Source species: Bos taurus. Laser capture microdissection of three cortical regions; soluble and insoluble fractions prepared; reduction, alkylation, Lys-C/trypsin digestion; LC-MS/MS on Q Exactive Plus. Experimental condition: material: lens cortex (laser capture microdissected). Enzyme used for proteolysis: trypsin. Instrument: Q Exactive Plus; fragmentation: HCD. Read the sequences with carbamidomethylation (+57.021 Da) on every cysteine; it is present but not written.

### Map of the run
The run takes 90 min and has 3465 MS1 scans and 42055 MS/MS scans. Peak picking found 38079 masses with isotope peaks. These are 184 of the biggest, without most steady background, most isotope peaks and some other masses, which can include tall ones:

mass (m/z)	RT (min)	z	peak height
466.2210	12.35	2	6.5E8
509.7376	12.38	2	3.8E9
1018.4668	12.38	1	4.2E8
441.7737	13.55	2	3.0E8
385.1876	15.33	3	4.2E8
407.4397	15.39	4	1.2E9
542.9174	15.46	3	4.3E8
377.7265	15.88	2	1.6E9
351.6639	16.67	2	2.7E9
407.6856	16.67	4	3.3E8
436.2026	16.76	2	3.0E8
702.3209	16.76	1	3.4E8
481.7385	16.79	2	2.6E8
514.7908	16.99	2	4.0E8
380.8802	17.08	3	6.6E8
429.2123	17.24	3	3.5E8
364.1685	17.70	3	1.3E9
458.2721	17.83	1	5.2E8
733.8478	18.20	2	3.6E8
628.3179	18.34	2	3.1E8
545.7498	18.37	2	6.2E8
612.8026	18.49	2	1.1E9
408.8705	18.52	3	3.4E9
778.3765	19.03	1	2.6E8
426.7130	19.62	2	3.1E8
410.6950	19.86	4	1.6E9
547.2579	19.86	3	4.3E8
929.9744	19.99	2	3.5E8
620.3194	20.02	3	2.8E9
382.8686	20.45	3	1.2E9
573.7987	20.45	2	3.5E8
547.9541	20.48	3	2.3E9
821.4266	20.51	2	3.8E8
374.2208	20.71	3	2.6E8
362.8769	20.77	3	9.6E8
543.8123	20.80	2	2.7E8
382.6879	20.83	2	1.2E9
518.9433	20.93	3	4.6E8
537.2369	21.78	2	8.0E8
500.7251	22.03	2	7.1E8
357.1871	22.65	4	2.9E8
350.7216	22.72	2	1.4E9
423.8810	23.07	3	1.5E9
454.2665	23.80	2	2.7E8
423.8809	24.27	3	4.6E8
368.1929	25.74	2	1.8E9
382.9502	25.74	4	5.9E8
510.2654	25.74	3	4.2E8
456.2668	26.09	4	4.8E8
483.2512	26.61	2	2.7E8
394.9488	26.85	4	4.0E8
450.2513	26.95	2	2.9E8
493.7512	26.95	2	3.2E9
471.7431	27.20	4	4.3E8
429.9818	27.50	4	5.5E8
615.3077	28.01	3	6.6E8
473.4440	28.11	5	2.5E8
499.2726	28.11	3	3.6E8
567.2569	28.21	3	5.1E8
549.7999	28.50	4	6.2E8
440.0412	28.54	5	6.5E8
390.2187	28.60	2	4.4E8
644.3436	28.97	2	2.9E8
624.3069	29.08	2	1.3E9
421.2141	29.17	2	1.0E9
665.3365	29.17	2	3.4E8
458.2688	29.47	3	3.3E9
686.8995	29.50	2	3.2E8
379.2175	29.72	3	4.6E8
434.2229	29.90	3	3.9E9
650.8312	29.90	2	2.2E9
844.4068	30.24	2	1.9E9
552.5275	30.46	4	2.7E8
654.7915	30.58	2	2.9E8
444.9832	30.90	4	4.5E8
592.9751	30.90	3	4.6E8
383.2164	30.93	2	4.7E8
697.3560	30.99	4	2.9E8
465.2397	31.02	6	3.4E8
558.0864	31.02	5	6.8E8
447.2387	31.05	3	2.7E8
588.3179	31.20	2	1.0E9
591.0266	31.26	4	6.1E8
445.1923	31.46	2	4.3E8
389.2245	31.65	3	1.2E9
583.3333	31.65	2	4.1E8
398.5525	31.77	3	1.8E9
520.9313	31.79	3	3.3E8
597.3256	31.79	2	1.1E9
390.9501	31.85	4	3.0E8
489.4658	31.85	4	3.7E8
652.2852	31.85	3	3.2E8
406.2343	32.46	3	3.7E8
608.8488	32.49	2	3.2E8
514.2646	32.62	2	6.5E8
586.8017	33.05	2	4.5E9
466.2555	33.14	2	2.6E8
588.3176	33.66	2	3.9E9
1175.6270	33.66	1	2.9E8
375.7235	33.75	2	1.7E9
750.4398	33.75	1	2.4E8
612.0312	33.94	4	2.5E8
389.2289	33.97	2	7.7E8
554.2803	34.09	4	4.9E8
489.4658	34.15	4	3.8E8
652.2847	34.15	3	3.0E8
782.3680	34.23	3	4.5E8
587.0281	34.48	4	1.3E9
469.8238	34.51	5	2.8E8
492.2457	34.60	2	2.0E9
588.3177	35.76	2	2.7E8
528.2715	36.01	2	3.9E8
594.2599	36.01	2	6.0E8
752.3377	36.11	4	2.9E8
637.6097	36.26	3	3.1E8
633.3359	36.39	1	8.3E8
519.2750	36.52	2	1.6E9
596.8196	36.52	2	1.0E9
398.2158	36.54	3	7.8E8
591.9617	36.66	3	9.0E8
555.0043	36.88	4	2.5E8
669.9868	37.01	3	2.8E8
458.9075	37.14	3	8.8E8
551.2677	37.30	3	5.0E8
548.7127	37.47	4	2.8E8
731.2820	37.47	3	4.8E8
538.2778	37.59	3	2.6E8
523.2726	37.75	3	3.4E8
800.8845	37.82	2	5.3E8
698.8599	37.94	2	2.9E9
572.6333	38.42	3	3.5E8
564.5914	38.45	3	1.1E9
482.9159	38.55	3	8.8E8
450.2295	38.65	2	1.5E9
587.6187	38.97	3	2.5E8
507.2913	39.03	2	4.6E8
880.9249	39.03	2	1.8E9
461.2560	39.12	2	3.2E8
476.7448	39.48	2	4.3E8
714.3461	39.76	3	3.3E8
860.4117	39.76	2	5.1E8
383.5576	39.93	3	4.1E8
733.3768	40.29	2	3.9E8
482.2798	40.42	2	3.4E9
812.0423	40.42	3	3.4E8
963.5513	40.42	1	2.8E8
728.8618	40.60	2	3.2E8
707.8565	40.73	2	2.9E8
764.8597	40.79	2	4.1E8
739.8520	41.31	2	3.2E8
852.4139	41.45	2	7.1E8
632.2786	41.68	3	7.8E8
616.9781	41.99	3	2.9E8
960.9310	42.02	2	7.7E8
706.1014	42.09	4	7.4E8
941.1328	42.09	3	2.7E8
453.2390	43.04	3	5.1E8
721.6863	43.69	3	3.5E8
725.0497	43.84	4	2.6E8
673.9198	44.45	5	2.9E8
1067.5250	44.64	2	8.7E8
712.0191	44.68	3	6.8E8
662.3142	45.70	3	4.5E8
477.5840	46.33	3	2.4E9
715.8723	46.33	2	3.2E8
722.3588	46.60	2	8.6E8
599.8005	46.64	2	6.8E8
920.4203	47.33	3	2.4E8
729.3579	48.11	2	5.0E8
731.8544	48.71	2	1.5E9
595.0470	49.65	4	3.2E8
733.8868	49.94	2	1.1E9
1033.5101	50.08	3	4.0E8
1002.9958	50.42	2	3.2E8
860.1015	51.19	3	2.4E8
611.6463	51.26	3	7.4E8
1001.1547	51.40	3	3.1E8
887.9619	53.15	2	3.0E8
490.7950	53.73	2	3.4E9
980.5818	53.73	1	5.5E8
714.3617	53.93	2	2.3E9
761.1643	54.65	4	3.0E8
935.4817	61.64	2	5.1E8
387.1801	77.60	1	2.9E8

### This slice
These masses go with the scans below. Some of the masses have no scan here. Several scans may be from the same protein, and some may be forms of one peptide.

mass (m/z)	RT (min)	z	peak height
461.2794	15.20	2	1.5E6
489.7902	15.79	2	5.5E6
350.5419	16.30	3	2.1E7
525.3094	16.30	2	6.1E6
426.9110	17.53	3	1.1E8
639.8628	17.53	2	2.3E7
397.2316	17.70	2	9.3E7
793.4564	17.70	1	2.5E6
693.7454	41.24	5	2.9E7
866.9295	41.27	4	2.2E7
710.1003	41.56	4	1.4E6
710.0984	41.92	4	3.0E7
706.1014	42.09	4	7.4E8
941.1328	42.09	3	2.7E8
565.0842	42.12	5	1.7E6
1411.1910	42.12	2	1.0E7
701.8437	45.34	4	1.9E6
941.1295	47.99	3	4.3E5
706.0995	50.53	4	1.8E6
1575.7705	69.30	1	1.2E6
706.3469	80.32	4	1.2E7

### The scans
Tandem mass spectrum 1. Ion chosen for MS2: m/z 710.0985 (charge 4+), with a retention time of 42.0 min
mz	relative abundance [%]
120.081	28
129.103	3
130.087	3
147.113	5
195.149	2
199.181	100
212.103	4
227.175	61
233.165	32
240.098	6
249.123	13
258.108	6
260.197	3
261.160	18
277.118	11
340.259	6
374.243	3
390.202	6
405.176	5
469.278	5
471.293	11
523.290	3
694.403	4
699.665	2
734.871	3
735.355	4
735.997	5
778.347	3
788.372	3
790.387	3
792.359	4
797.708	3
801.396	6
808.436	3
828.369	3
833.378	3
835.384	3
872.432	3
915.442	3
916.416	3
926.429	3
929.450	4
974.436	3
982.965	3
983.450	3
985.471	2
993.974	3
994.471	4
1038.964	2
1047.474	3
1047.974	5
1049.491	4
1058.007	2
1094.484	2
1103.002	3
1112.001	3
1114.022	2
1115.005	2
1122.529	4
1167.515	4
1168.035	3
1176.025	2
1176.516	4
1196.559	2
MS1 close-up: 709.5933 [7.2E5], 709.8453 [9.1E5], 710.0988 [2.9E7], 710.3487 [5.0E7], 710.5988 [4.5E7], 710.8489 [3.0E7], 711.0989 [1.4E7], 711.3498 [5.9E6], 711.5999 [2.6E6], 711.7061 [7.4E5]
Proposed peptide: IIIFEQENFQGHSHELNGP[+15.9949]CPNLK - likely; or IIIFEQENFQGHSHELNGPCP[+15.9949]NLK - unlikely
These differ only in where the modification sits.
From: Beta-crystallin B2 (CRYBB2, P02522), if the peptide is right
Peak identities for the first candidate:
- a2, 199.18
- b2, 227.18
- internal IF-CO, 233.17
- immonium F, 120.08
- internal IF, 261.16
- internal FE-CO, 249.12
- internal FE, 277.12
- y4, 471.29
- b3, 340.26
- internal EQ-H2O, 240.10
- y7, 801.40
- internal IFE, 390.20
- internal EQ, 258.11
- internal FEQ, 405.18
- y18^2+ iso1, 1047.97
- y1, 147.11
- y20^2+ iso1, 1176.52
- internal PN, 212.10
- y20-NH3^2+, 1167.52
- y2, 260.20
- y18^2+, 1047.47
- y14^2+, 788.37
- y1-H2O, 129.10
- y17^2+, 982.97
- y19-NH3^2+, 1103.00
- y21^3+, 833.38
- y8, 915.44
- y3, 374.24
- y1-NH3, 130.09
- y17-NH3^2+, 974.44
- y18-NH3^2+, 1038.96
- y20^2+, 1176.03

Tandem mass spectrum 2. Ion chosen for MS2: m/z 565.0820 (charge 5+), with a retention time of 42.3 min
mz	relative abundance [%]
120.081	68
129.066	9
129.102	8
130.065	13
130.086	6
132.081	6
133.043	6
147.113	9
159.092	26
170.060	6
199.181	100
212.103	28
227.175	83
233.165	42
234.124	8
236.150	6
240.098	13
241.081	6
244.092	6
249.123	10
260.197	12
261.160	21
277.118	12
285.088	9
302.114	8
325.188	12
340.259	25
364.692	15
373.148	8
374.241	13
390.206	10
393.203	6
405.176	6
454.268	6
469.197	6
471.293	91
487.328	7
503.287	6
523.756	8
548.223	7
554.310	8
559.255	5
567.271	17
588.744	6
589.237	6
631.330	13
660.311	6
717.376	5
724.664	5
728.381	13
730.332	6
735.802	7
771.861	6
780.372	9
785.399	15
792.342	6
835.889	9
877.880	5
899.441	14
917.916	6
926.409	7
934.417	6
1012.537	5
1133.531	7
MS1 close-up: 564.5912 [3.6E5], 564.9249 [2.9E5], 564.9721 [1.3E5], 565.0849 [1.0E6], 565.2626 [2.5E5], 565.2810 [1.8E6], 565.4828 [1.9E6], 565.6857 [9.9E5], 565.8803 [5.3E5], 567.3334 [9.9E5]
Proposed peptide: IIIFEQENFQGHSHELNGPCPNLK - confident
From: Beta-crystallin B2 (CRYBB2, P02522)
Peak identities:
- a2, 199.18
- y4, 471.29
- b2, 227.18
- immonium F, 120.08
- internal IF-CO, 233.17
- internal PN, 212.10
- b3, 340.26
- internal IF, 261.16
- y7, 785.40
- y6^2+, 364.69
- y8, 899.44
- y3, 374.24
- y6, 728.38
- y5, 631.33
- internal FE, 277.12
- y2, 260.20
- internal PNL, 325.19
- internal FE-CO, 249.12
- internal IFE, 390.21
- y1, 147.11
- y14^2+, 780.37
- y15-NH3^2+, 835.89
- y1-H2O, 129.10
- b4, 487.33
- y1-NH3, 130.09
- immonium C(cam), 133.04
- y4^2+, 236.15
- internal IIFE, 503.29
- y7^2+, 393.20
- y4-NH3, 454.27
- internal FEQ, 405.18
- internal EN, 244.09
- y14-NH3^2+, 771.86

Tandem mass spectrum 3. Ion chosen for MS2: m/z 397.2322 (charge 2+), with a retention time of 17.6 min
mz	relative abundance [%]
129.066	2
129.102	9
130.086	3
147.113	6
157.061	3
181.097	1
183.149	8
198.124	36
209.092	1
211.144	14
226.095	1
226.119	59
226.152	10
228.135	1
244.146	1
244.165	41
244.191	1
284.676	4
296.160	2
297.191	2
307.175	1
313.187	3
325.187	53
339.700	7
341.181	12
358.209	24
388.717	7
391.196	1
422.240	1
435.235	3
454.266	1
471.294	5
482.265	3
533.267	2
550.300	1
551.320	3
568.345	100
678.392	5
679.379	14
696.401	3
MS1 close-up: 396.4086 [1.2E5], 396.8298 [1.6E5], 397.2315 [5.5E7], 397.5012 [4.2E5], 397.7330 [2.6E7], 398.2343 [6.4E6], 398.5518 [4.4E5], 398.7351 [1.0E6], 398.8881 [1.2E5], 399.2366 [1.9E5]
Proposed peptide: PQPLNPK - confident
From: Beta-crystallin B2 (CRYBB2, P02522)
Peak identities:
- y5, 568.35
- b2, 226.12
- internal PLN, 325.19
- y2, 244.17
- a2, 198.12
- y3, 358.21
- internal PL, 211.14
- y6-NH3, 679.38
- y3-NH3, 341.18
- y1-H2O, 129.10
- internal PL-CO, 183.15
- precursor-NH3^2+, 388.72
- y1, 147.11
- y4, 471.29
- y5^2+, 284.68
- y5-NH3, 551.32
- y6, 696.40
- y1-NH3, 130.09
- b5-NH3, 533.27
- y4-NH3, 454.27
- internal LN, 228.14
- b2-NH3, 209.09
- internal PLNP, 422.24
- b5, 550.30

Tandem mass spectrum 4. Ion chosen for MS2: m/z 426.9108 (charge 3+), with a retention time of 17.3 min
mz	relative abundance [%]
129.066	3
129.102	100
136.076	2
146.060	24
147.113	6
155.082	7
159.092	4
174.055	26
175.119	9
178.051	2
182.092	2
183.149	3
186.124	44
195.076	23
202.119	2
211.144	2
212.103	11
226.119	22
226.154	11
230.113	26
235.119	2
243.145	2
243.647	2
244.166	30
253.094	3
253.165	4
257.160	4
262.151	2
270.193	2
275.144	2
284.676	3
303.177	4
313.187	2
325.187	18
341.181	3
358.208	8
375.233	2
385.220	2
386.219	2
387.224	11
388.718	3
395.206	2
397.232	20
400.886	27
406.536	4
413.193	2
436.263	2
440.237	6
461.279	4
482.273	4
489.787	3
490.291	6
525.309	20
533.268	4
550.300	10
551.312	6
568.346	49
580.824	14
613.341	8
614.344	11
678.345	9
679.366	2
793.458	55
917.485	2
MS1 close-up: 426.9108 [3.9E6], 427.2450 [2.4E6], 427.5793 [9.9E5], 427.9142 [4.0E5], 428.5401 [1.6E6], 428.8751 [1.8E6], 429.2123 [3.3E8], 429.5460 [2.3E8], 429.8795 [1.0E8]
Against scan 3, this peptide measures about 485.26 Da heavier. Shared peaks include scan 3's y1, y2, y3, y5 and y5^2+.
Proposed peptide: TQAGKPQPLNPK - confident
From: Beta-crystallin B2 (CRYBB2, P02522)
Peak identities:
- y1-H2O, 129.10
- y7, 793.46
- y5, 568.35
- y2, 244.17
- b2, 230.11
- y7^2+, 397.23
- y10^2+, 525.31
- internal PLN, 325.19
- y11-NH3^2+, 580.82
- y2-H2O, 226.15
- b2-H2O, 212.10
- internal PQPLN, 550.30
- y3, 358.21
- y1, 147.11
- internal AGK, 257.16
- y8^2+, 461.28
- y5^2+, 284.68
- y7-NH3^2+, 388.72
- y9^2+, 489.79
- y3-NH3, 341.18
- a2, 202.12
- internal QAGK, 385.22

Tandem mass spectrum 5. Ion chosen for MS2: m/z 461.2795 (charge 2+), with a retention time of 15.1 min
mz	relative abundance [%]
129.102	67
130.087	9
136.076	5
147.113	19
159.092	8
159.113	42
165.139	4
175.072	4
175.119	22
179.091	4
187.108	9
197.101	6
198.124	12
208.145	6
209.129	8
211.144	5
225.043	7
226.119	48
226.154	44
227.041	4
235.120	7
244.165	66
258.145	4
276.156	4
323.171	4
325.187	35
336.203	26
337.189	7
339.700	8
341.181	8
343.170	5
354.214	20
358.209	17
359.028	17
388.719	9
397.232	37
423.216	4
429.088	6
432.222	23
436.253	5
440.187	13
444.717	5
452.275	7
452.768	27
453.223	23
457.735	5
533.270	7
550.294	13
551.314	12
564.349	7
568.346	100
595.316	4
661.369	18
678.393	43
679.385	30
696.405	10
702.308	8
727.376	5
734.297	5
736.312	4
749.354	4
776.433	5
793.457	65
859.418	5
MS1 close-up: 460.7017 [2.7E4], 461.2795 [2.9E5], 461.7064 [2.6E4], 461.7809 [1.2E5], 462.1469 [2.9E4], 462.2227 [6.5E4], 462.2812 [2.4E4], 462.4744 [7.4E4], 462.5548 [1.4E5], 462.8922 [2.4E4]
Compared with scan 3, this peptide measures about 128.09 Da heavier. Recurring here: scan 3's y1, y2, y3, y5 and y6. Shifted by that mass: scan 3's b2 to 354.21 (b3 here), b5 to 678.39 (b6 here).
Proposed peptide: KPQPLNPK - confident
From: Beta-crystallin B2 (CRYBB2, P02522)
Peak identities:
- y5, 568.35
- y1-H2O, 129.10
- y2, 244.17
- y7, 793.46
- internal PQ, 226.12
- b2, 226.15
- b6, 678.39
- y7^2+, 397.23
- internal PLN, 325.19
- precursor-NH3^2+, 452.77
- b3-H2O, 336.20
- b3, 354.21
- y1, 147.11
- b6-NH3, 661.37
- y3, 358.21
- internal PQPLN, 550.29
- internal PQ-CO, 198.12
- y5-NH3, 551.31
- y6, 696.41
- y1-NH3, 130.09
- y7-NH3^2+, 388.72
- b2-NH3, 209.13
- b6^2+, 339.70
- y3-NH3, 341.18
- precursor-H2O^2+, 452.28
- b5, 564.35
- b3-NH3, 337.19
- b2-H2O, 208.15
- y7-NH3, 776.43
- internal PL, 211.14
- internal PQPL, 436.25
- internal PQP, 323.17

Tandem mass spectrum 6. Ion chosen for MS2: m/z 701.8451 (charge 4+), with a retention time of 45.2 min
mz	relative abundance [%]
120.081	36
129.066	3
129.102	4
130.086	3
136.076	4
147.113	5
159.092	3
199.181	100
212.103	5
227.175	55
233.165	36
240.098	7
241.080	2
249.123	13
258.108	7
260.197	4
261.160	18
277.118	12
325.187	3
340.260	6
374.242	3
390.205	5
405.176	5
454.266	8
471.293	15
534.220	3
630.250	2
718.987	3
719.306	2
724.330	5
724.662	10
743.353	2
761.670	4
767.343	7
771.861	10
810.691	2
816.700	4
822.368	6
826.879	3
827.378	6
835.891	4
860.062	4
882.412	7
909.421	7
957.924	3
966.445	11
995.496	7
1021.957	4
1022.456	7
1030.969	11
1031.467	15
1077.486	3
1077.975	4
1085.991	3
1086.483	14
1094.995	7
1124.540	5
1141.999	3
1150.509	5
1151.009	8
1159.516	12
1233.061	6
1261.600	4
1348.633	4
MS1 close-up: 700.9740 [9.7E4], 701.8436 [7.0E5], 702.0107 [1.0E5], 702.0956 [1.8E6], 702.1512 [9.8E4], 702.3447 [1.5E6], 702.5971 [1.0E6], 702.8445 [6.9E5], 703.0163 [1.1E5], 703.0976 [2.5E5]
Proposed peptide: no reliable match

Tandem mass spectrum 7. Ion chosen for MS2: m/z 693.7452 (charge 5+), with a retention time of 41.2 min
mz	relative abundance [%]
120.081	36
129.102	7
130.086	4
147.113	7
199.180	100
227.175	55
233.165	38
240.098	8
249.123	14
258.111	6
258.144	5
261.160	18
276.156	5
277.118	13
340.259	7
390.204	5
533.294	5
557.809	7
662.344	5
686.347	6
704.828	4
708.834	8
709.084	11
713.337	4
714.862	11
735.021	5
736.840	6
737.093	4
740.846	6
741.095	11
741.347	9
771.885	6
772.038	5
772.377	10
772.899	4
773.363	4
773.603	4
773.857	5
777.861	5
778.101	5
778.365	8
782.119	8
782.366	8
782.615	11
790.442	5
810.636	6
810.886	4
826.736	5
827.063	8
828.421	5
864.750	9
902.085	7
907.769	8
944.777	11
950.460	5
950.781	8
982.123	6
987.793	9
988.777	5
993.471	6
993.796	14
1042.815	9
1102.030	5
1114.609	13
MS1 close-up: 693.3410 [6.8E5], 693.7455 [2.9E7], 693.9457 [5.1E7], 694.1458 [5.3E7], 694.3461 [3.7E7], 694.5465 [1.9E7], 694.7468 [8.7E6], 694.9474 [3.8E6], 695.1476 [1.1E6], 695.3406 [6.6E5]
Relative to scan 2, this peptide measures about 643.32 Da heavier. Recurring here: that scan's b2, b3 and y1. Shifted by that mass, divided by the ion's charge: that scan's y4 to 1114.61 (y10 here), y4^2+ to 557.81 (y10^2+ here), y6^2+ to 686.35 (y12^2+ here), y7^2+ to 714.86 (y13^2+ here), y14^2+ to 1102.03 (y20^2+ here).
Proposed peptide: IIIFEQENFQGHSHELNGPCPNLKETGVEK - confident
From: Beta-crystallin B2 (CRYBB2, P02522)
Peak identities:
- a2, 199.18
- b2, 227.18
- internal IF-CO, 233.17
- immonium F, 120.08
- internal IF, 261.16
- y26^3+ iso1, 993.80
- internal FE-CO, 249.12
- y10, 1114.61
- internal FE, 277.12
- y13^2+, 714.86
- b13^2+, 772.38
- y23^3+, 864.75
- y22^3+ iso1, 827.06
- y24^3+, 907.77
- internal EQ-H2O, 240.10
- y10^2+, 557.81
- y1, 147.11
- b3, 340.26
- y1-H2O, 129.10
- y26^3+, 993.47
- y14^2+, 771.89
- y12^2+, 686.35
- internal EQ, 258.11
- y2-H2O, 258.14
- y20^2+, 1102.03
- y2, 276.16
- y25^3+, 950.46
- y6, 662.34
- y20^3+, 735.02
- y7, 790.44
- y15^2+, 828.42
- y5, 533.29
- y22^3+, 826.74
- internal IFE, 390.20
- y1-NH3, 130.09

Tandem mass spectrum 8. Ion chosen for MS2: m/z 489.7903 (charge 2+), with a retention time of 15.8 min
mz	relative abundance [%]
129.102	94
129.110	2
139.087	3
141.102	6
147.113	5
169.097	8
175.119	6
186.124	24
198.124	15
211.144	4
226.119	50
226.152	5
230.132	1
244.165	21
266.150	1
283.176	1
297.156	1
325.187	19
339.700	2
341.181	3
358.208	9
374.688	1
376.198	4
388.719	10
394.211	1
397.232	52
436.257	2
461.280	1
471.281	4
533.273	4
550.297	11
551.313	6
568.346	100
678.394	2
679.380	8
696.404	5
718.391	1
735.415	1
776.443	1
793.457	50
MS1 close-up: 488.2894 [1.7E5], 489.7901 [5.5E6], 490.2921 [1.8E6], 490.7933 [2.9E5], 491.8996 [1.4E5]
Compared with scan 5, this peptide measures about 57.02 Da heavier. The peaks in common include that scan's y1, y2, y3, y5, y6, y7 and y7^2+. Moved by the same mass: scan 5's b2 to 283.18 (b3 here), b6 to 735.42 (b7 here).
Proposed peptide: GKPQPLNPK - confident
From: Beta-crystallin B2 (CRYBB2, P02522)
Peak identities:
- y5, 568.35
- y1-H2O, 129.10
- y7^2+, 397.23
- y7, 793.46
- internal PQ, 226.12
- b2, 186.12
- y2, 244.17
- internal PLN, 325.19
- internal PQ-CO, 198.12
- internal PQPLN, 550.30
- y7-NH3^2+, 388.72
- y3, 358.21
- b2-NH3, 169.10
- y6-NH3, 679.38
- y5-NH3, 551.31
- y1, 147.11
- y6, 696.40
- internal PL, 211.14
- y3-NH3, 341.18
- internal PQPL, 436.26
- b7-NH3, 718.39
- y8^2+, 461.28
- b7, 735.42
- b3-NH3, 266.15
- b4-NH3, 394.21
- b3, 283.18

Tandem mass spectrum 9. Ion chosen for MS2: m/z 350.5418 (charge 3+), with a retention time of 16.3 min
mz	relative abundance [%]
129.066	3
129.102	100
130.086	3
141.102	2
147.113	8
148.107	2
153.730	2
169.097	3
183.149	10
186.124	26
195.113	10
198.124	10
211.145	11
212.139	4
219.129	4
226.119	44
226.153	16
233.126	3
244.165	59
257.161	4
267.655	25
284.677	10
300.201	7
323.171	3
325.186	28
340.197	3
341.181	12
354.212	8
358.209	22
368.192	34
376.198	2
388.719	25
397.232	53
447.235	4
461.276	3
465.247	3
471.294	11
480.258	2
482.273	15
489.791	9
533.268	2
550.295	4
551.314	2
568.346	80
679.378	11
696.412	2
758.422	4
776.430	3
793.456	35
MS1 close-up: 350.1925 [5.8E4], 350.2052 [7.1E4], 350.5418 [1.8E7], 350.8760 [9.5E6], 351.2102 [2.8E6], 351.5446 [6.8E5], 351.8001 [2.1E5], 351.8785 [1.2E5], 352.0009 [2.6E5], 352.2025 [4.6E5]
Compared with scan 8, the neutral mass is about 71.04 Da heavier. The peaks in common include scan 8's y1, y2, y3, y5, y7, y7^2+ and y8^2+. Moved by the same mass: scan 8's b2 to 257.16 (b3 here), b3 to 354.21 (b4 here).
Proposed peptide: AGKPQPLNPK - confident
From: Beta-crystallin B2 (CRYBB2, P02522)
Peak identities:
- y1-H2O, 129.10
- y5, 568.35
- y2, 244.17
- y7^2+, 397.23
- internal PQ, 226.12
- y7, 793.46
- internal PLN, 325.19
- internal GK, 186.12
- y7-NH3^2+, 388.72
- y3, 358.21
- y2-H2O, 226.15
- b5, 482.27
- y3-NH3, 341.18
- internal PL, 211.15
- y4, 471.29
- y6-NH3, 679.38
- internal PL-CO, 183.15
- internal PQ-CO, 198.12
- y5^2+, 284.68
- y9^2+, 489.79
- y1, 147.11
- b4, 354.21
- b3, 257.16
- internal PQPLN, 550.30
- y3-H2O, 340.20
- y7-NH3, 776.43
- internal PQP, 323.17
- y8^2+, 461.28
- b4-NH3^2+, 169.10
- y1-NH3, 130.09
- b5-NH3, 465.25
- b2, 129.07
- b5-NH3^2+, 233.13
- y5-NH3, 551.31

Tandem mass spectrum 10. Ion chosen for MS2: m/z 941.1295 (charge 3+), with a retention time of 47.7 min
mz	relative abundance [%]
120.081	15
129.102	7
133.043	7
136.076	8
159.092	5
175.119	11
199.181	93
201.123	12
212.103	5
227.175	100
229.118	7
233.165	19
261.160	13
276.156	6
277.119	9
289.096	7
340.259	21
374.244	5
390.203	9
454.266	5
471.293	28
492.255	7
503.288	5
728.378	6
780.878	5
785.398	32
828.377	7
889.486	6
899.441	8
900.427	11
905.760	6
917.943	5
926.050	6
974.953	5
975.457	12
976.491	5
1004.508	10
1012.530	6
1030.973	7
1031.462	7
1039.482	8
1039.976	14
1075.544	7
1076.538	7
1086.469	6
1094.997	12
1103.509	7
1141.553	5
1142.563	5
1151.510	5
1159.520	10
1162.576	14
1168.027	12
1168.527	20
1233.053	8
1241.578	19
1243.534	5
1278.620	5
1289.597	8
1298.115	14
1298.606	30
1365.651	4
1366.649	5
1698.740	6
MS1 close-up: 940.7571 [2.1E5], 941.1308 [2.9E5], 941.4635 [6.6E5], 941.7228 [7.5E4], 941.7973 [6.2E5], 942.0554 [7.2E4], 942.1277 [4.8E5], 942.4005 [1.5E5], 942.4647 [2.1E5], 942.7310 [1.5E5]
Same neutral mass as scan 2, at another charge, but 5 min later. Shared peaks include scan 2's b2, b3, y3, y4, y6, y7 and y8.
Proposed peptide: IIIFEQENFQGHSHELNGPCPNLK - confident
From: Beta-crystallin B2 (CRYBB2, P02522)
Peak identities:
- b2, 227.18
- a2, 199.18
- y7, 785.40
- y22^2+ iso1, 1298.61
- y4, 471.29
- b3, 340.26
- y20^2+ iso1, 1168.53
- y21^2+, 1241.58
- internal IF-CO, 233.17
- immonium F, 120.08
- y22^2+, 1298.12
- y18^2+ iso1, 1039.98
- internal IF, 261.16
- y19-NH3^2+, 1095.00
- y20^2+, 1168.03
- y20-NH3^2+, 1159.52
- internal FE, 277.12
- internal IFE, 390.20
- y22-NH3^2+, 1289.60
- y18^2+, 1039.48
- y21-NH3^2+, 1233.05
- y8, 899.44
- y19^2+, 1103.51
- immonium C(cam), 133.04
- y18-NH3^2+, 1030.97
- y1-H2O, 129.10
- y6, 728.38
- y9, 1012.53
- internal IIFE, 503.29
- internal PN, 212.10
- y3, 374.24
- y17^2+, 974.95
- y16^2+, 917.94
- y10 iso1, 1142.56
- y11, 1278.62
- y10, 1141.55
- y4-NH3, 454.27
- y12 iso1, 1366.65
- y12, 1365.65

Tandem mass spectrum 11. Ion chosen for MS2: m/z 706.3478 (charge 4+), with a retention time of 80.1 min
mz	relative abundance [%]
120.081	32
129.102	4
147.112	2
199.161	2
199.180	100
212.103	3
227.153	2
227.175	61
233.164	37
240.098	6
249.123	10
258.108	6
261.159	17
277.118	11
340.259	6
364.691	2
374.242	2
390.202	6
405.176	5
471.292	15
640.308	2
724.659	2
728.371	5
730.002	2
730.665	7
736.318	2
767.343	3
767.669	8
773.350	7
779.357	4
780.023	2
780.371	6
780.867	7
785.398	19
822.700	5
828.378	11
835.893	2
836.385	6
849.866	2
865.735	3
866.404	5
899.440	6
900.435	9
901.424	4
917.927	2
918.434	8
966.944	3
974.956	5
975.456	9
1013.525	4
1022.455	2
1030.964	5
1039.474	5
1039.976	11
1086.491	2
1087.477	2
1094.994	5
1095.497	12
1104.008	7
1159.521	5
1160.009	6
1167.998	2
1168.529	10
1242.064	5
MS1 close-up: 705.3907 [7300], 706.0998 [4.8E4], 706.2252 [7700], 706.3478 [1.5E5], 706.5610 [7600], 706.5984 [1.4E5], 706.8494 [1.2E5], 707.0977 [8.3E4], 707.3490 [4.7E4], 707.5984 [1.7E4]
Against scan 2, the neutral mass is about 0.99 Da heavier. Recurring here: scan 2's b2, b3, y1, y3, y4, y6, y6^2+ and y7. Shifted by that mass, divided by the ion's charge: that scan's y8 to 900.44, y14^2+ to 780.87.
Proposed peptide: IIIFEQENFQGHSHELN[+0.9840]GPCPNLK - confident
From: Beta-crystallin B2 (CRYBB2, P02522)
Peak identities:
- a2, 199.18
- b2, 227.18
- internal IF-CO, 233.16
- immonium F, 120.08
- y7, 785.40
- internal IF, 261.16
- y4, 471.29
- y19-NH3^2+, 1095.50
- internal FE, 277.12
- y18^2+, 1039.98
- y21^3+, 828.38
- internal FE-CO, 249.12
- y20^2+, 1168.53
- y8, 900.44
- y17^2+, 975.46
- y16^2+, 918.43
- y19^2+, 1104.01
- y14^2+, 780.87
- internal EQ, 258.11
- internal EQ-H2O, 240.10
- y15-NH3^2+, 836.39
- y20-NH3^2+, 1160.01
- b3, 340.26
- internal IFE, 390.20
- y6, 728.37
- y19-H2O^2+, 1094.99
- internal FEQ, 405.18
- y20-H2O^2+, 1159.52
- b18-NH3^2+, 1039.47
- y21^2+, 1242.06
- y18-H2O^2+, 1030.96
- y9, 1013.53
- y1-H2O, 129.10
- y20^3+, 779.36
- y17-NH3^2+, 966.94
- internal PN, 212.10
- y3, 374.24
- y1, 147.11
- y6^2+, 364.69
- y11^2+, 640.31
- y15-H2O^2+, 835.89

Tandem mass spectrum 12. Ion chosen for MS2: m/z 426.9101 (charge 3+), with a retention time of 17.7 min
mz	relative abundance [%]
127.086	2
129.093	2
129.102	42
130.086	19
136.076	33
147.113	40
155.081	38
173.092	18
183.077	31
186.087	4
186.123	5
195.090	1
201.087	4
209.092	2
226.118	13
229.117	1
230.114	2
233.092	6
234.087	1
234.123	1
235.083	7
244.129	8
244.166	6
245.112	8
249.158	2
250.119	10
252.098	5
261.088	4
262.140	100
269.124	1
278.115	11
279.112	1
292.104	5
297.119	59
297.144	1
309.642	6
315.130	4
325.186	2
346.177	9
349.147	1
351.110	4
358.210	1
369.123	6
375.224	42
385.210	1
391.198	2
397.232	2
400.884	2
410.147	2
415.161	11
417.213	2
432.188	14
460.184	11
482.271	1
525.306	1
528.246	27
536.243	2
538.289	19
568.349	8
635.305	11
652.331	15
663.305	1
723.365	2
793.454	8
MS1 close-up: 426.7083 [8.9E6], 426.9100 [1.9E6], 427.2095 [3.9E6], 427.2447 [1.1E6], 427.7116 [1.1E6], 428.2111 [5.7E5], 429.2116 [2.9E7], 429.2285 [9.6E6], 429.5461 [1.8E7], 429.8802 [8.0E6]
Proposed peptide: TQAGKPQPLNPK - possible
From: Beta-crystallin B2 (CRYBB2, P02522), if the peptide is right
Peak identities:
- y1-H2O, 129.10
- y1, 147.11
- y1-NH3, 130.09
- y7, 793.45
- y5, 568.35
- y2, 244.17
- b2, 230.11
- y7^2+, 397.23
- y10^2+, 525.31
- y3, 358.21

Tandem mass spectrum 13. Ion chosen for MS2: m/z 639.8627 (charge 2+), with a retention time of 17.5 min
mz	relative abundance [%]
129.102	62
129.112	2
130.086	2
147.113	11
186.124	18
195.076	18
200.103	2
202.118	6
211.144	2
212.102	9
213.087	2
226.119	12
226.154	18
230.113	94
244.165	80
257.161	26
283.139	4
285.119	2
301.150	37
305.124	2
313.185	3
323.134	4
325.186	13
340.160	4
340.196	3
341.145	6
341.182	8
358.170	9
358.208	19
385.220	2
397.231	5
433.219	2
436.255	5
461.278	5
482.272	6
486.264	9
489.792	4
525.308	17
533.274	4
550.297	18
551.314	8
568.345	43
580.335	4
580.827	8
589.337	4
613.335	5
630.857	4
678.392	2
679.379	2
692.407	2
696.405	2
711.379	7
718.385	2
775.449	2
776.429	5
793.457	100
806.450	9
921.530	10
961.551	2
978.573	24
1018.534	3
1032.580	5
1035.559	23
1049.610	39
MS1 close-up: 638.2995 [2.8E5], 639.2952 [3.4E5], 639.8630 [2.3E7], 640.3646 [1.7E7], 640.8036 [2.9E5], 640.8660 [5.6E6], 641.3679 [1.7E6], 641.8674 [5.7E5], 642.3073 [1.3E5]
The same neutral mass as scan 4, at another charge and at about the same time. Recurring here: scan 4's y2, y3, y5, y7, y7^2+, y8^2+, y9^2+ and y10^2+.
Proposed peptide: TQAGKPQPLNPK - confident
From: Beta-crystallin B2 (CRYBB2, P02522)
Peak identities:
- y7, 793.46
- b2, 230.11
- y2, 244.17
- y1-H2O, 129.10
- y5, 568.35
- y10, 1049.61
- b3, 301.15
- internal AGK, 257.16
- y9, 978.57
- b10, 1035.56
- y3, 358.21
- internal GK, 186.12
- y2-H2O, 226.15
- internal PQPLN, 550.30
- y10^2+, 525.31
- internal PLN, 325.19
- internal PQ, 226.12
- y1, 147.11
- b4, 358.17
- b2-H2O, 212.10
- b5, 486.26
- y3-NH3, 341.18
- y5-NH3, 551.31
- y11-NH3^2+, 580.83
- b7, 711.38
- b4-NH3, 341.15
- a2, 202.12
- y7-NH3, 776.43
- y7^2+, 397.23
- internal PQPL, 436.26
- y8^2+, 461.28
- y10-NH3, 1032.58
- b3-H2O, 283.14
- precursor-H2O^2+, 630.86
- b4-H2O, 340.16
- y11^2+, 589.34
- y9^2+, 489.79
- b10-NH3, 1018.53
- y6-NH3^2+, 340.20
- internal PL, 211.14
- b2-NH3, 213.09
- y6, 696.41
- y1-NH3, 130.09
- y6-NH3, 679.38
- internal QA, 200.10
- internal QAGK, 385.22
- y9-NH3, 961.55

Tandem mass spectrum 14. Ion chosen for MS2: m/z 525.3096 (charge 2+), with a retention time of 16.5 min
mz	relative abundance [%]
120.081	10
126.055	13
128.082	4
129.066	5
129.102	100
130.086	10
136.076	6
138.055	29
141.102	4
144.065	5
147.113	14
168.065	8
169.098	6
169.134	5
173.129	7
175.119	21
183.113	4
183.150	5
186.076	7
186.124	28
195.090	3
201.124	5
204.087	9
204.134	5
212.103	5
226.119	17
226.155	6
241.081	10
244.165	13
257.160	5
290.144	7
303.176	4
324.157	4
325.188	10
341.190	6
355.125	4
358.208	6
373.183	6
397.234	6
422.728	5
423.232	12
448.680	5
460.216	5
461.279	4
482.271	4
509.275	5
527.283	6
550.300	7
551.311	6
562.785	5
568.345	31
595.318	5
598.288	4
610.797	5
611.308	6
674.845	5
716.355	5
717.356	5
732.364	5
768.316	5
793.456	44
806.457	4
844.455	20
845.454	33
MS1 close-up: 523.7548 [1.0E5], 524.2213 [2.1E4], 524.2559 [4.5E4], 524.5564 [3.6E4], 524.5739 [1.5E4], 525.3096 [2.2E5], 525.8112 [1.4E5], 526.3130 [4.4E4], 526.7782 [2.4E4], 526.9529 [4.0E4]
Same neutral mass as scan 9, in a different charge state and at about the same time. Recurring here: scan 9's b5, y1, y2, y3, y5, y7, y7^2+ and y8^2+.
Proposed peptide: AGKPQPLNPK - confident
From: Beta-crystallin B2 (CRYBB2, P02522)
Peak identities:
- y1-H2O, 129.10
- y7, 793.46
- y5, 568.35
- y1, 147.11
- y2, 244.17
- internal PLN, 325.19
- y1-NH3, 130.09
- internal PQPLN, 550.30
- y7^2+, 397.23
- y2-H2O, 226.16
- y3, 358.21
- b2, 129.07
- b3, 257.16
- b8, 806.46
- y8^2+, 461.28
- b5, 482.27

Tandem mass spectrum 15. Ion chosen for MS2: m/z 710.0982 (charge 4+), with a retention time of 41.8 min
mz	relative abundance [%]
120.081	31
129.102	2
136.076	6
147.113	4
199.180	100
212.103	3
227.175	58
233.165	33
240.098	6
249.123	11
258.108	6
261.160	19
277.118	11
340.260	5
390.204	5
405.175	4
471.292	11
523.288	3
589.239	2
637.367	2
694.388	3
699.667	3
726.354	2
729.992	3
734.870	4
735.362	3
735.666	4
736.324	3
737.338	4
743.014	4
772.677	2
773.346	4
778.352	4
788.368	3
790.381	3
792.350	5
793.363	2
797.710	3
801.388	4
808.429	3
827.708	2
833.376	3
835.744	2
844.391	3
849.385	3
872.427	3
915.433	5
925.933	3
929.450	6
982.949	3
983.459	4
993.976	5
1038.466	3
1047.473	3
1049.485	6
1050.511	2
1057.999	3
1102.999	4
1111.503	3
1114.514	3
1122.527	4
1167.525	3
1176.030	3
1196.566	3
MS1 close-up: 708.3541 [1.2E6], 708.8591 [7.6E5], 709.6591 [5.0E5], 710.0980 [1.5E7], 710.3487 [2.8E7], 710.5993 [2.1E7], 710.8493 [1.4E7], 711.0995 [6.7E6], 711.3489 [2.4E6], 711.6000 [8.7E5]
Relative to scan 2, the neutral mass is about 15.99 Da heavier. Recurring here: that scan's b2, b3, y1 and y4. Moved by the same mass, divided by the ion's charge: that scan's y7 to 801.39, y8 to 915.43, y14^2+ to 788.37.
Proposed peptide: IIIFEQENFQGHSHELNGP[+15.9949]CPNLK - likely
From: Beta-crystallin B2 (CRYBB2, P02522), if the peptide is right
Peak identities:
- a2, 199.18
- b2, 227.18
- internal IF-CO, 233.17
- immonium F, 120.08
- internal IF, 261.16
- y4, 471.29
- internal FE, 277.12
- internal FE-CO, 249.12
- internal EQ-H2O, 240.10
- internal EQ, 258.11
- b3, 340.26
- y8, 915.43
- internal IFE, 390.20
- y19-NH3^2+, 1103.00
- internal FEQ, 405.18
- y7, 801.39
- y17^2+ iso1, 983.46
- y1, 147.11
- y18-H2O^2+, 1038.47
- y20^2+, 1176.03
- y21^3+, 833.38
- internal PN, 212.10
- y16^2+, 925.93
- y20-NH3^2+, 1167.53
- y18^2+, 1047.47
- y19^2+, 1111.50
- y17^2+, 982.95
- y14^2+, 788.37
- y1-H2O, 129.10

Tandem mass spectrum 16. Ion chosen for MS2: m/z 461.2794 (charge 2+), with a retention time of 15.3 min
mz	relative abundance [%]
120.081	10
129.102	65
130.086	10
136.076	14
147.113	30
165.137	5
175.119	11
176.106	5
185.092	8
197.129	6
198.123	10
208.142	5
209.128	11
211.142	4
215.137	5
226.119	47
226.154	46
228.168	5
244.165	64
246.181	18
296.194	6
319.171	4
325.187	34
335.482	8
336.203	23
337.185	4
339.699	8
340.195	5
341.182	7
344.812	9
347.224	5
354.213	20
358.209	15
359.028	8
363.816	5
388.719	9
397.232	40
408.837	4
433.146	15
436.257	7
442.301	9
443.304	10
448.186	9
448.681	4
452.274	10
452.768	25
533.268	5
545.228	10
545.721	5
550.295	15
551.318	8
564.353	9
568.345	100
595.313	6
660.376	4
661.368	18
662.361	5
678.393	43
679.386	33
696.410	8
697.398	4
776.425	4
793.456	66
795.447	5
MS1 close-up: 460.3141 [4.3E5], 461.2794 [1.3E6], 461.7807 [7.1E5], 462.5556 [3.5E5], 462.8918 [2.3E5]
The same precursor as scan 5 and at about the same time. Shared peaks include scan 5's b6^2+, y1, y2, y3, y5, y6, y7 and y7^2+.
Proposed peptide: KPQPLNPK - confident
From: Beta-crystallin B2 (CRYBB2, P02522)
Peak identities:
- y5, 568.35
- y7, 793.46
- y1-H2O, 129.10
- y2, 244.17
- internal PQ, 226.12
- b2, 226.15
- b6, 678.39
- y7^2+, 397.23
- internal PLN, 325.19
- y1, 147.11
- precursor-NH3^2+, 452.77
- b3-H2O, 336.20
- b3, 354.21
- b6-NH3, 661.37
- internal PQPLN, 550.30
- y3, 358.21
- b2-NH3, 209.13
- internal PQ-CO, 198.12
- precursor-H2O^2+, 452.27
- y1-NH3, 130.09
- y7-NH3^2+, 388.72
- b5, 564.35
- y5-NH3, 551.32
- b6^2+, 339.70
- y6, 696.41
- internal PQPL, 436.26
- y3-NH3, 341.18
- y6-NH3^2+, 340.20
- b2-H2O, 208.14
- internal PL, 211.14
- b3-NH3, 337.19
- y7-NH3, 776.43
- b6-H2O, 660.38

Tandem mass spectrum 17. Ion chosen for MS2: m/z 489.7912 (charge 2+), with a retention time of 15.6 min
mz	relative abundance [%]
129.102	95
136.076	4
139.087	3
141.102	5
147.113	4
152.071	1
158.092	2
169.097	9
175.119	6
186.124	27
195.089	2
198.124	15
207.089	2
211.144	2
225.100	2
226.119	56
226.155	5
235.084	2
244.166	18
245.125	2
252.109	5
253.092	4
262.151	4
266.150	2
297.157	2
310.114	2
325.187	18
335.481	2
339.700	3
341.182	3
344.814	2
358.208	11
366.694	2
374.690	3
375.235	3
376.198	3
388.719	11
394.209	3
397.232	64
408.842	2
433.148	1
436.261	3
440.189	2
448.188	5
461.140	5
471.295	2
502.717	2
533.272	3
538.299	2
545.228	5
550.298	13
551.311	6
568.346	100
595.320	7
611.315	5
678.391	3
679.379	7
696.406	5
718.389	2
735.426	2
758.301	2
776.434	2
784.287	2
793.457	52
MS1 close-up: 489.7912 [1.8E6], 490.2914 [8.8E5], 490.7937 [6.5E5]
The same precursor as scan 8 and at about the same time. Recurring here: scan 8's b2, y1, y2, y3, y5, y6, y7 and y7^2+.
Proposed peptide: GKPQPLNPK - confident
From: Beta-crystallin B2 (CRYBB2, P02522)
Peak identities:
- y5, 568.35
- y1-H2O, 129.10
- y7^2+, 397.23
- internal PQ, 226.12
- y7, 793.46
- b2, 186.12
- internal PLN, 325.19
- y2, 244.17
- internal PQ-CO, 198.12
- internal PQPLN, 550.30
- y3, 358.21
- y7-NH3^2+, 388.72
- b2-NH3, 169.10
- y6-NH3, 679.38
- y2-H2O, 226.16
- y6, 696.41
- y1, 147.11
- y3-NH3, 341.18
- b4-NH3, 394.21
- internal PL, 211.14
- b3-NH3, 266.15
- y7-NH3, 776.43
- y4, 471.30
- b7-NH3, 718.39

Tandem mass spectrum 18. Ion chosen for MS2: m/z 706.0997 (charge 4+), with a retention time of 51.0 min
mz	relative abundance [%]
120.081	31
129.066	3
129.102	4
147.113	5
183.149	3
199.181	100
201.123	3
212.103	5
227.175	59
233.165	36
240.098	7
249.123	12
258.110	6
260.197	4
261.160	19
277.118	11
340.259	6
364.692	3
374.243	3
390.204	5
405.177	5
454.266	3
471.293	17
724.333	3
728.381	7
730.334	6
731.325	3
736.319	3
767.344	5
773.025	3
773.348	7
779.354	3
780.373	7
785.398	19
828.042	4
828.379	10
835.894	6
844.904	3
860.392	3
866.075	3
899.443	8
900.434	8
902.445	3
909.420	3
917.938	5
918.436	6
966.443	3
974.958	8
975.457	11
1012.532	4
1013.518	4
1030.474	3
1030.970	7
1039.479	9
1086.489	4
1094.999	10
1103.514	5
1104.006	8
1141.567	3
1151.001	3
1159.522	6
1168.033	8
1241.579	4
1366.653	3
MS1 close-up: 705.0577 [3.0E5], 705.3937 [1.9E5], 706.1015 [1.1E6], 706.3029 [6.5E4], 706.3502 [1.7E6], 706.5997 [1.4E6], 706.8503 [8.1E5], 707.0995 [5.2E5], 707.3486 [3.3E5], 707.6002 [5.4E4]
The same neutral mass as scan 10, at another charge, but 3 min later. Shared peaks include scan 10's y8, y9, y10, y16^2+, y17^2+, y18^2+, y19^2+ and y20^2+.
Proposed peptide: IIIFEQENFQGHSHELNGPCPNLK - confident
From: Beta-crystallin B2 (CRYBB2, P02522)
Peak identities:
- a2, 199.18
- b2, 227.18
- internal IF-CO, 233.17
- immonium F, 120.08
- y7, 785.40
- internal IF, 261.16
- y4, 471.29
- internal FE-CO, 249.12
- internal FE, 277.12
- y17^2+ iso1, 975.46
- y19-NH3^2+, 1095.00
- y21^3+ iso1, 828.38
- y18^2+, 1039.48
- y8, 899.44
- y20^2+, 1168.03
- y17^2+, 974.96
- y19^2+ iso1, 1104.01
- y14^2+, 780.37
- internal EQ-H2O, 240.10
- y6, 728.38
- y18-NH3^2+, 1030.97
- internal EQ, 258.11
- b3, 340.26
- y20-NH3^2+, 1159.52
- y16^2+ iso1, 918.44
- y15-NH3^2+, 835.89
- internal FEQ, 405.18
- y16^2+, 917.94
- y19^2+, 1103.51
- internal IFE, 390.20
- y1, 147.11
- internal PN, 212.10
- y9, 1012.53
- y1-H2O, 129.10
- y21^3+, 828.04
- y2, 260.20
- y17-NH3^2+, 966.44
- y10, 1141.57
- y16-NH3^2+, 909.42
- y18-H2O^2+, 1030.47
- y3, 374.24
- y6^2+, 364.69
- y4-NH3, 454.27

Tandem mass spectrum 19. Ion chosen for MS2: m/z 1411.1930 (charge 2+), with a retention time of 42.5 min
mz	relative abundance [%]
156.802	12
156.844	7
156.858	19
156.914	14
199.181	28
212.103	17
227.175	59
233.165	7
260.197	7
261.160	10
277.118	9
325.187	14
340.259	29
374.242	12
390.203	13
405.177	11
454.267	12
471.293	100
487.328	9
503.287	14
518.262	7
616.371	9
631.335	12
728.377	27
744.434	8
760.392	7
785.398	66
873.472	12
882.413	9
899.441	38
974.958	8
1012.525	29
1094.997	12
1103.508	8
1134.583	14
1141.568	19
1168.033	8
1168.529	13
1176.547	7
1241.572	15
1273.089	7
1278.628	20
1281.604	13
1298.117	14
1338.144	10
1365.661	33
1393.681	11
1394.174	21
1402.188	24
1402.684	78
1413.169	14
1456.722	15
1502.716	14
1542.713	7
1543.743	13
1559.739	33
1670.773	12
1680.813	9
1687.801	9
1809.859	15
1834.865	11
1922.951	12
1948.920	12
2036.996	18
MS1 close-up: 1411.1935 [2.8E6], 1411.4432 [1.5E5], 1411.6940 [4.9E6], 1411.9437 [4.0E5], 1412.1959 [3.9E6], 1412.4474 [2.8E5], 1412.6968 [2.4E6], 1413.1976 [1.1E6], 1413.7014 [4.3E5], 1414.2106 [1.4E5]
The same neutral mass as scan 18, in a different charge state, but 9 min earlier. Recurring here: scan 18's y6, y7, y8, y9, y10, y17^2+, y19^2+ and y20^2+.
Proposed peptide: IIIFEQENFQGHSHELNGPCPNLK - confident
From: Beta-crystallin B2 (CRYBB2, P02522)
Peak identities:
- y4, 471.29
- precursor-NH3^2+, 1402.68
- y7, 785.40
- b2, 227.18
- y8, 899.44
- y14, 1559.74
- y12, 1365.66
- b3, 340.26
- y9, 1012.53
- a2, 199.18
- y6, 728.38
- precursor-H2O^2+, 1402.19
- y11, 1278.63
- y10, 1141.57
- b17, 2037.00
- internal PN, 212.10
- b15, 1809.86
- b12, 1456.72
- y21^2+, 1241.57
- b9, 1134.58
- y13, 1502.72
- y22^2+, 1298.12
- internal PNL, 325.19
- internal IIFE, 503.29
- b22^2+, 1281.60
- internal IFE, 390.20
- y20^2+ iso1, 1168.53
- b13, 1543.74
- b7, 873.47
- y19-NH3^2+, 1095.00
- y4-NH3, 454.27
- b16, 1922.95
- y17, 1948.92
- y3, 374.24
- y15-NH3, 1670.77
- internal FEQ, 405.18
- y16, 1834.87
- b23^2+, 1338.14
- internal IF, 261.16
- b5, 616.37
- y8-NH3, 882.41
- internal FE, 277.12
- y15, 1687.80
- b14, 1680.81
- b4, 487.33
- y19^2+, 1103.51
- y17^2+, 974.96
- y20^2+, 1168.03
- b6, 744.43
- internal IF-CO, 233.17
- y2, 260.20
- b22-NH3^2+, 1273.09
- y14-NH3, 1542.71
- internal IFEQ, 518.26

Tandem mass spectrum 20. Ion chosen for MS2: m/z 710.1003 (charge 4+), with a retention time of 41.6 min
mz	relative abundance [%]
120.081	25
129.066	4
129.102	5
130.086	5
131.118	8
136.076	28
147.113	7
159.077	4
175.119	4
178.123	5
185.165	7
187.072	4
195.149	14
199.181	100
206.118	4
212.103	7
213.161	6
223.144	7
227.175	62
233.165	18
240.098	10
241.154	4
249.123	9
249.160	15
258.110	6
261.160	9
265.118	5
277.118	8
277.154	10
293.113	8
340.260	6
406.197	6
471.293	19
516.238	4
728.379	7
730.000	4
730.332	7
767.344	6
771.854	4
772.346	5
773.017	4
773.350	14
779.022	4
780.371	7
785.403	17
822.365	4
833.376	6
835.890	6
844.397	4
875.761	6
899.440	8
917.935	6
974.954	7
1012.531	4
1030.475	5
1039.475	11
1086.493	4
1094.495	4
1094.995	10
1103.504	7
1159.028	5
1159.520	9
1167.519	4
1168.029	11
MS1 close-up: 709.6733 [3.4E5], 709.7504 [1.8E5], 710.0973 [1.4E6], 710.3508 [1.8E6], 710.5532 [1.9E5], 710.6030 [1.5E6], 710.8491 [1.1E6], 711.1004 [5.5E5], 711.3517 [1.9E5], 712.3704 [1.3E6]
Proposed peptide: no reliable match

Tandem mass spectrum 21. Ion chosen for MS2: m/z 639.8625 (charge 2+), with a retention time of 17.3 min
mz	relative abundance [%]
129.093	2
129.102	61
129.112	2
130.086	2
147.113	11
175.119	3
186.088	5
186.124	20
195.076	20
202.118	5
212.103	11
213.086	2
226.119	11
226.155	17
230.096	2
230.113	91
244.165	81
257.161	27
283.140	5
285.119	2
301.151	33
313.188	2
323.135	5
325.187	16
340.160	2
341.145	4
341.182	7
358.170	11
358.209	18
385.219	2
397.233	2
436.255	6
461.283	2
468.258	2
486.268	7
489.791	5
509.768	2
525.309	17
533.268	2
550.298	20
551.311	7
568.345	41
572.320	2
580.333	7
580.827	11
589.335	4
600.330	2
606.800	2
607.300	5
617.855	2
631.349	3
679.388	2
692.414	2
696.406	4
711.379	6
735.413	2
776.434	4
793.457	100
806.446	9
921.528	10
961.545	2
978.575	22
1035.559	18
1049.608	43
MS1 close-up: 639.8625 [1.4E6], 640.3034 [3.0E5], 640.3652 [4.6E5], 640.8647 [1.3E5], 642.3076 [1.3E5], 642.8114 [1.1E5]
The same neutral mass as scan 4, in a different charge state and at about the same time. Recurring here: scan 4's y2, y3, y5, y7, y7^2+, y8^2+, y9^2+ and y10^2+.
Proposed peptide: TQAGKPQPLNPK - confident
From: Beta-crystallin B2 (CRYBB2, P02522)
Peak identities:
- y7, 793.46
- b2, 230.11
- y2, 244.17
- y1-H2O, 129.10
- y10, 1049.61
- y5, 568.35
- b3, 301.15
- internal AGK, 257.16
- y9, 978.58
- internal GK, 186.12
- internal PQPLN, 550.30
- b10, 1035.56
- y3, 358.21
- y10^2+, 525.31
- y2-H2O, 226.16
- internal PLN, 325.19
- internal PQ, 226.12
- b4, 358.17
- y1, 147.11
- b2-H2O, 212.10
- y11-NH3^2+, 580.83
- y3-NH3, 341.18
- b5, 486.27
- internal PQPL, 436.26
- b7, 711.38
- y9^2+, 489.79
- a2, 202.12
- b3-H2O, 283.14
- b4-NH3, 341.15
- y6, 696.41
- y11^2+, 589.34
- y7-NH3, 776.43
- precursor-NH3^2+, 631.35
- internal QAGK, 385.22
- b4-H2O, 340.16
- y8^2+, 461.28
- b5-H2O, 468.26
- b2-NH3, 213.09
- y9-NH3, 961.55
- y1-NH3, 130.09
- b10-NH3^2+, 509.77
- y7^2+, 397.23

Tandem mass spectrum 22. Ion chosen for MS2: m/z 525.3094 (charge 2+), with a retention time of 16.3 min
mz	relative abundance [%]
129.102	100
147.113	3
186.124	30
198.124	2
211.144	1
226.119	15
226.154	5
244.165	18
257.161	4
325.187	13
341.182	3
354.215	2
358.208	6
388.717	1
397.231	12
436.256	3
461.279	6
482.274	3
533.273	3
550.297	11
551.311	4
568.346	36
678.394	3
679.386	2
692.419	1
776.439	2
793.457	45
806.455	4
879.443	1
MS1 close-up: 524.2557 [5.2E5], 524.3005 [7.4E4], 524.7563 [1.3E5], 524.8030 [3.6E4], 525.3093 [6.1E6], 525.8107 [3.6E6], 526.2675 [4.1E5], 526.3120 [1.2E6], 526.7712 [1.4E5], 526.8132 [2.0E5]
The same precursor as scan 14 and at about the same time. Shared peaks include scan 14's b8, y1, y2, y3, y5, y7, y7^2+ and y8^2+.
Proposed peptide: AGKPQPLNPK - confident
From: Beta-crystallin B2 (CRYBB2, P02522)
Peak identities:
- y1-H2O, 129.10
- y7, 793.46
- y5, 568.35
- internal GK, 186.12
- y2, 244.17
- internal PQ, 226.12
- internal PLN, 325.19
- y7^2+, 397.23
- internal PQPLN, 550.30
- y3, 358.21
- y8^2+, 461.28
- y2-H2O, 226.15
- b8, 806.46
- b3, 257.16
- b5, 482.27
- internal PQPL, 436.26
- y1, 147.11
- y3-NH3, 341.18
- b4, 354.22
- internal PQ-CO, 198.12
- y7-NH3, 776.44
- internal PL, 211.14
- y7-NH3^2+, 388.72

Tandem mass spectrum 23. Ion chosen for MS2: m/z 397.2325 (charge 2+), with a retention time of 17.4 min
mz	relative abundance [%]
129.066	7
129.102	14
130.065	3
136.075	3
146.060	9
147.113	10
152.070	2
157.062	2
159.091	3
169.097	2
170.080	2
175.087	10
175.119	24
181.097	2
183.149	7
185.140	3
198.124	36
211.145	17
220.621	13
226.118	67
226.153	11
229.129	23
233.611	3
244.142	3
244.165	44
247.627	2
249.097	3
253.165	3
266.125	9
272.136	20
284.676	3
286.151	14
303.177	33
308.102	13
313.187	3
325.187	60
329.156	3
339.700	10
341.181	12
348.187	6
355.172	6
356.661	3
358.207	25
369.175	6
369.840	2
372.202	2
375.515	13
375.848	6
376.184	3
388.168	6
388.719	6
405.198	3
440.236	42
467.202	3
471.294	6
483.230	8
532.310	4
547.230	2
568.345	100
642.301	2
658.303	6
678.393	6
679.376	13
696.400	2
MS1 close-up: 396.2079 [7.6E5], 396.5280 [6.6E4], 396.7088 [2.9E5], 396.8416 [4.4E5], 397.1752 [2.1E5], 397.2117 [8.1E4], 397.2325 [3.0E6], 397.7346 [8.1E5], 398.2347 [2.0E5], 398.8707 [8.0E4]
Same precursor as scan 3 and at about the same time. Shared peaks include that scan's b2, y1, y2, y3, y4, y5, y5^2+ and y6.
Proposed peptide: PQPLNPK - confident
From: Beta-crystallin B2 (CRYBB2, P02522)
Peak identities:
- y5, 568.35
- b2, 226.12
- internal PLN, 325.19
- y2, 244.17
- a2, 198.12
- y3, 358.21
- internal PL, 211.15
- y1-H2O, 129.10
- y6-NH3, 679.38
- y3-NH3, 341.18
- y2-H2O, 226.15
- y1, 147.11
- internal PL-CO, 183.15
- y4, 471.29
- precursor-NH3^2+, 388.72
- y5^2+, 284.68
- y6, 696.40

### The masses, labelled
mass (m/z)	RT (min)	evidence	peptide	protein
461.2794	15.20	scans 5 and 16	KPQPLNPK	CRYBB2
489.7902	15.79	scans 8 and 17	GKPQPLNPK	CRYBB2
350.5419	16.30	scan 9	AGKPQPLNPK	CRYBB2
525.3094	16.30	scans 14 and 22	AGKPQPLNPK	CRYBB2
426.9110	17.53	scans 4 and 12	TQAGKPQPLNPK	CRYBB2
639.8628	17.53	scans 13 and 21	TQAGKPQPLNPK	CRYBB2
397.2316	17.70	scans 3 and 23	PQPLNPK	CRYBB2
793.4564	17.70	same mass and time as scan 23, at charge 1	PQPLNPK	CRYBB2
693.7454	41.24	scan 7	IIIFEQENFQGHSHELNGPCPNLKETGVEK	CRYBB2
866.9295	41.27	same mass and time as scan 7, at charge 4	IIIFEQENFQGHSHELNGPCPNLKETGVEK	CRYBB2
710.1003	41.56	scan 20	unlabelled	-
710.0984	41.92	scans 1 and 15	IIIFEQENFQGHSHELNGP[+15.9949]CPNLK (uncertain)	CRYBB2, if the peptide is right
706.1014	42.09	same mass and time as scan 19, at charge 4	IIIFEQENFQGHSHELNGPCPNLK	CRYBB2
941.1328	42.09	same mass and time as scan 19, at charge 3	IIIFEQENFQGHSHELNGPCPNLK	CRYBB2
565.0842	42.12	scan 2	IIIFEQENFQGHSHELNGPCPNLK	CRYBB2
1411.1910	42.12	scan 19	IIIFEQENFQGHSHELNGPCPNLK	CRYBB2
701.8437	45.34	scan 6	unlabelled	-
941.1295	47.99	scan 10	IIIFEQENFQGHSHELNGPCPNLK	CRYBB2
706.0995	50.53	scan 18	IIIFEQENFQGHSHELNGPCPNLK	CRYBB2
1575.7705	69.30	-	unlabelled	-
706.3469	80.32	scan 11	IIIFEQENFQGHSHELN[+0.9840]GPCPNLK	CRYBB2

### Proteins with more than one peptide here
- Scans 2, 3, 4, 5, 7, 8, 9, 10, 11, 13, 14, 16, 17, 18, 19, 21, 22 and 23: 7 peptides of Beta-crystallin B2 (CRYBB2, P02522). These scans cover residues 7-48 of its 205 residues. Scans 1, 12 and 15 may belong here too.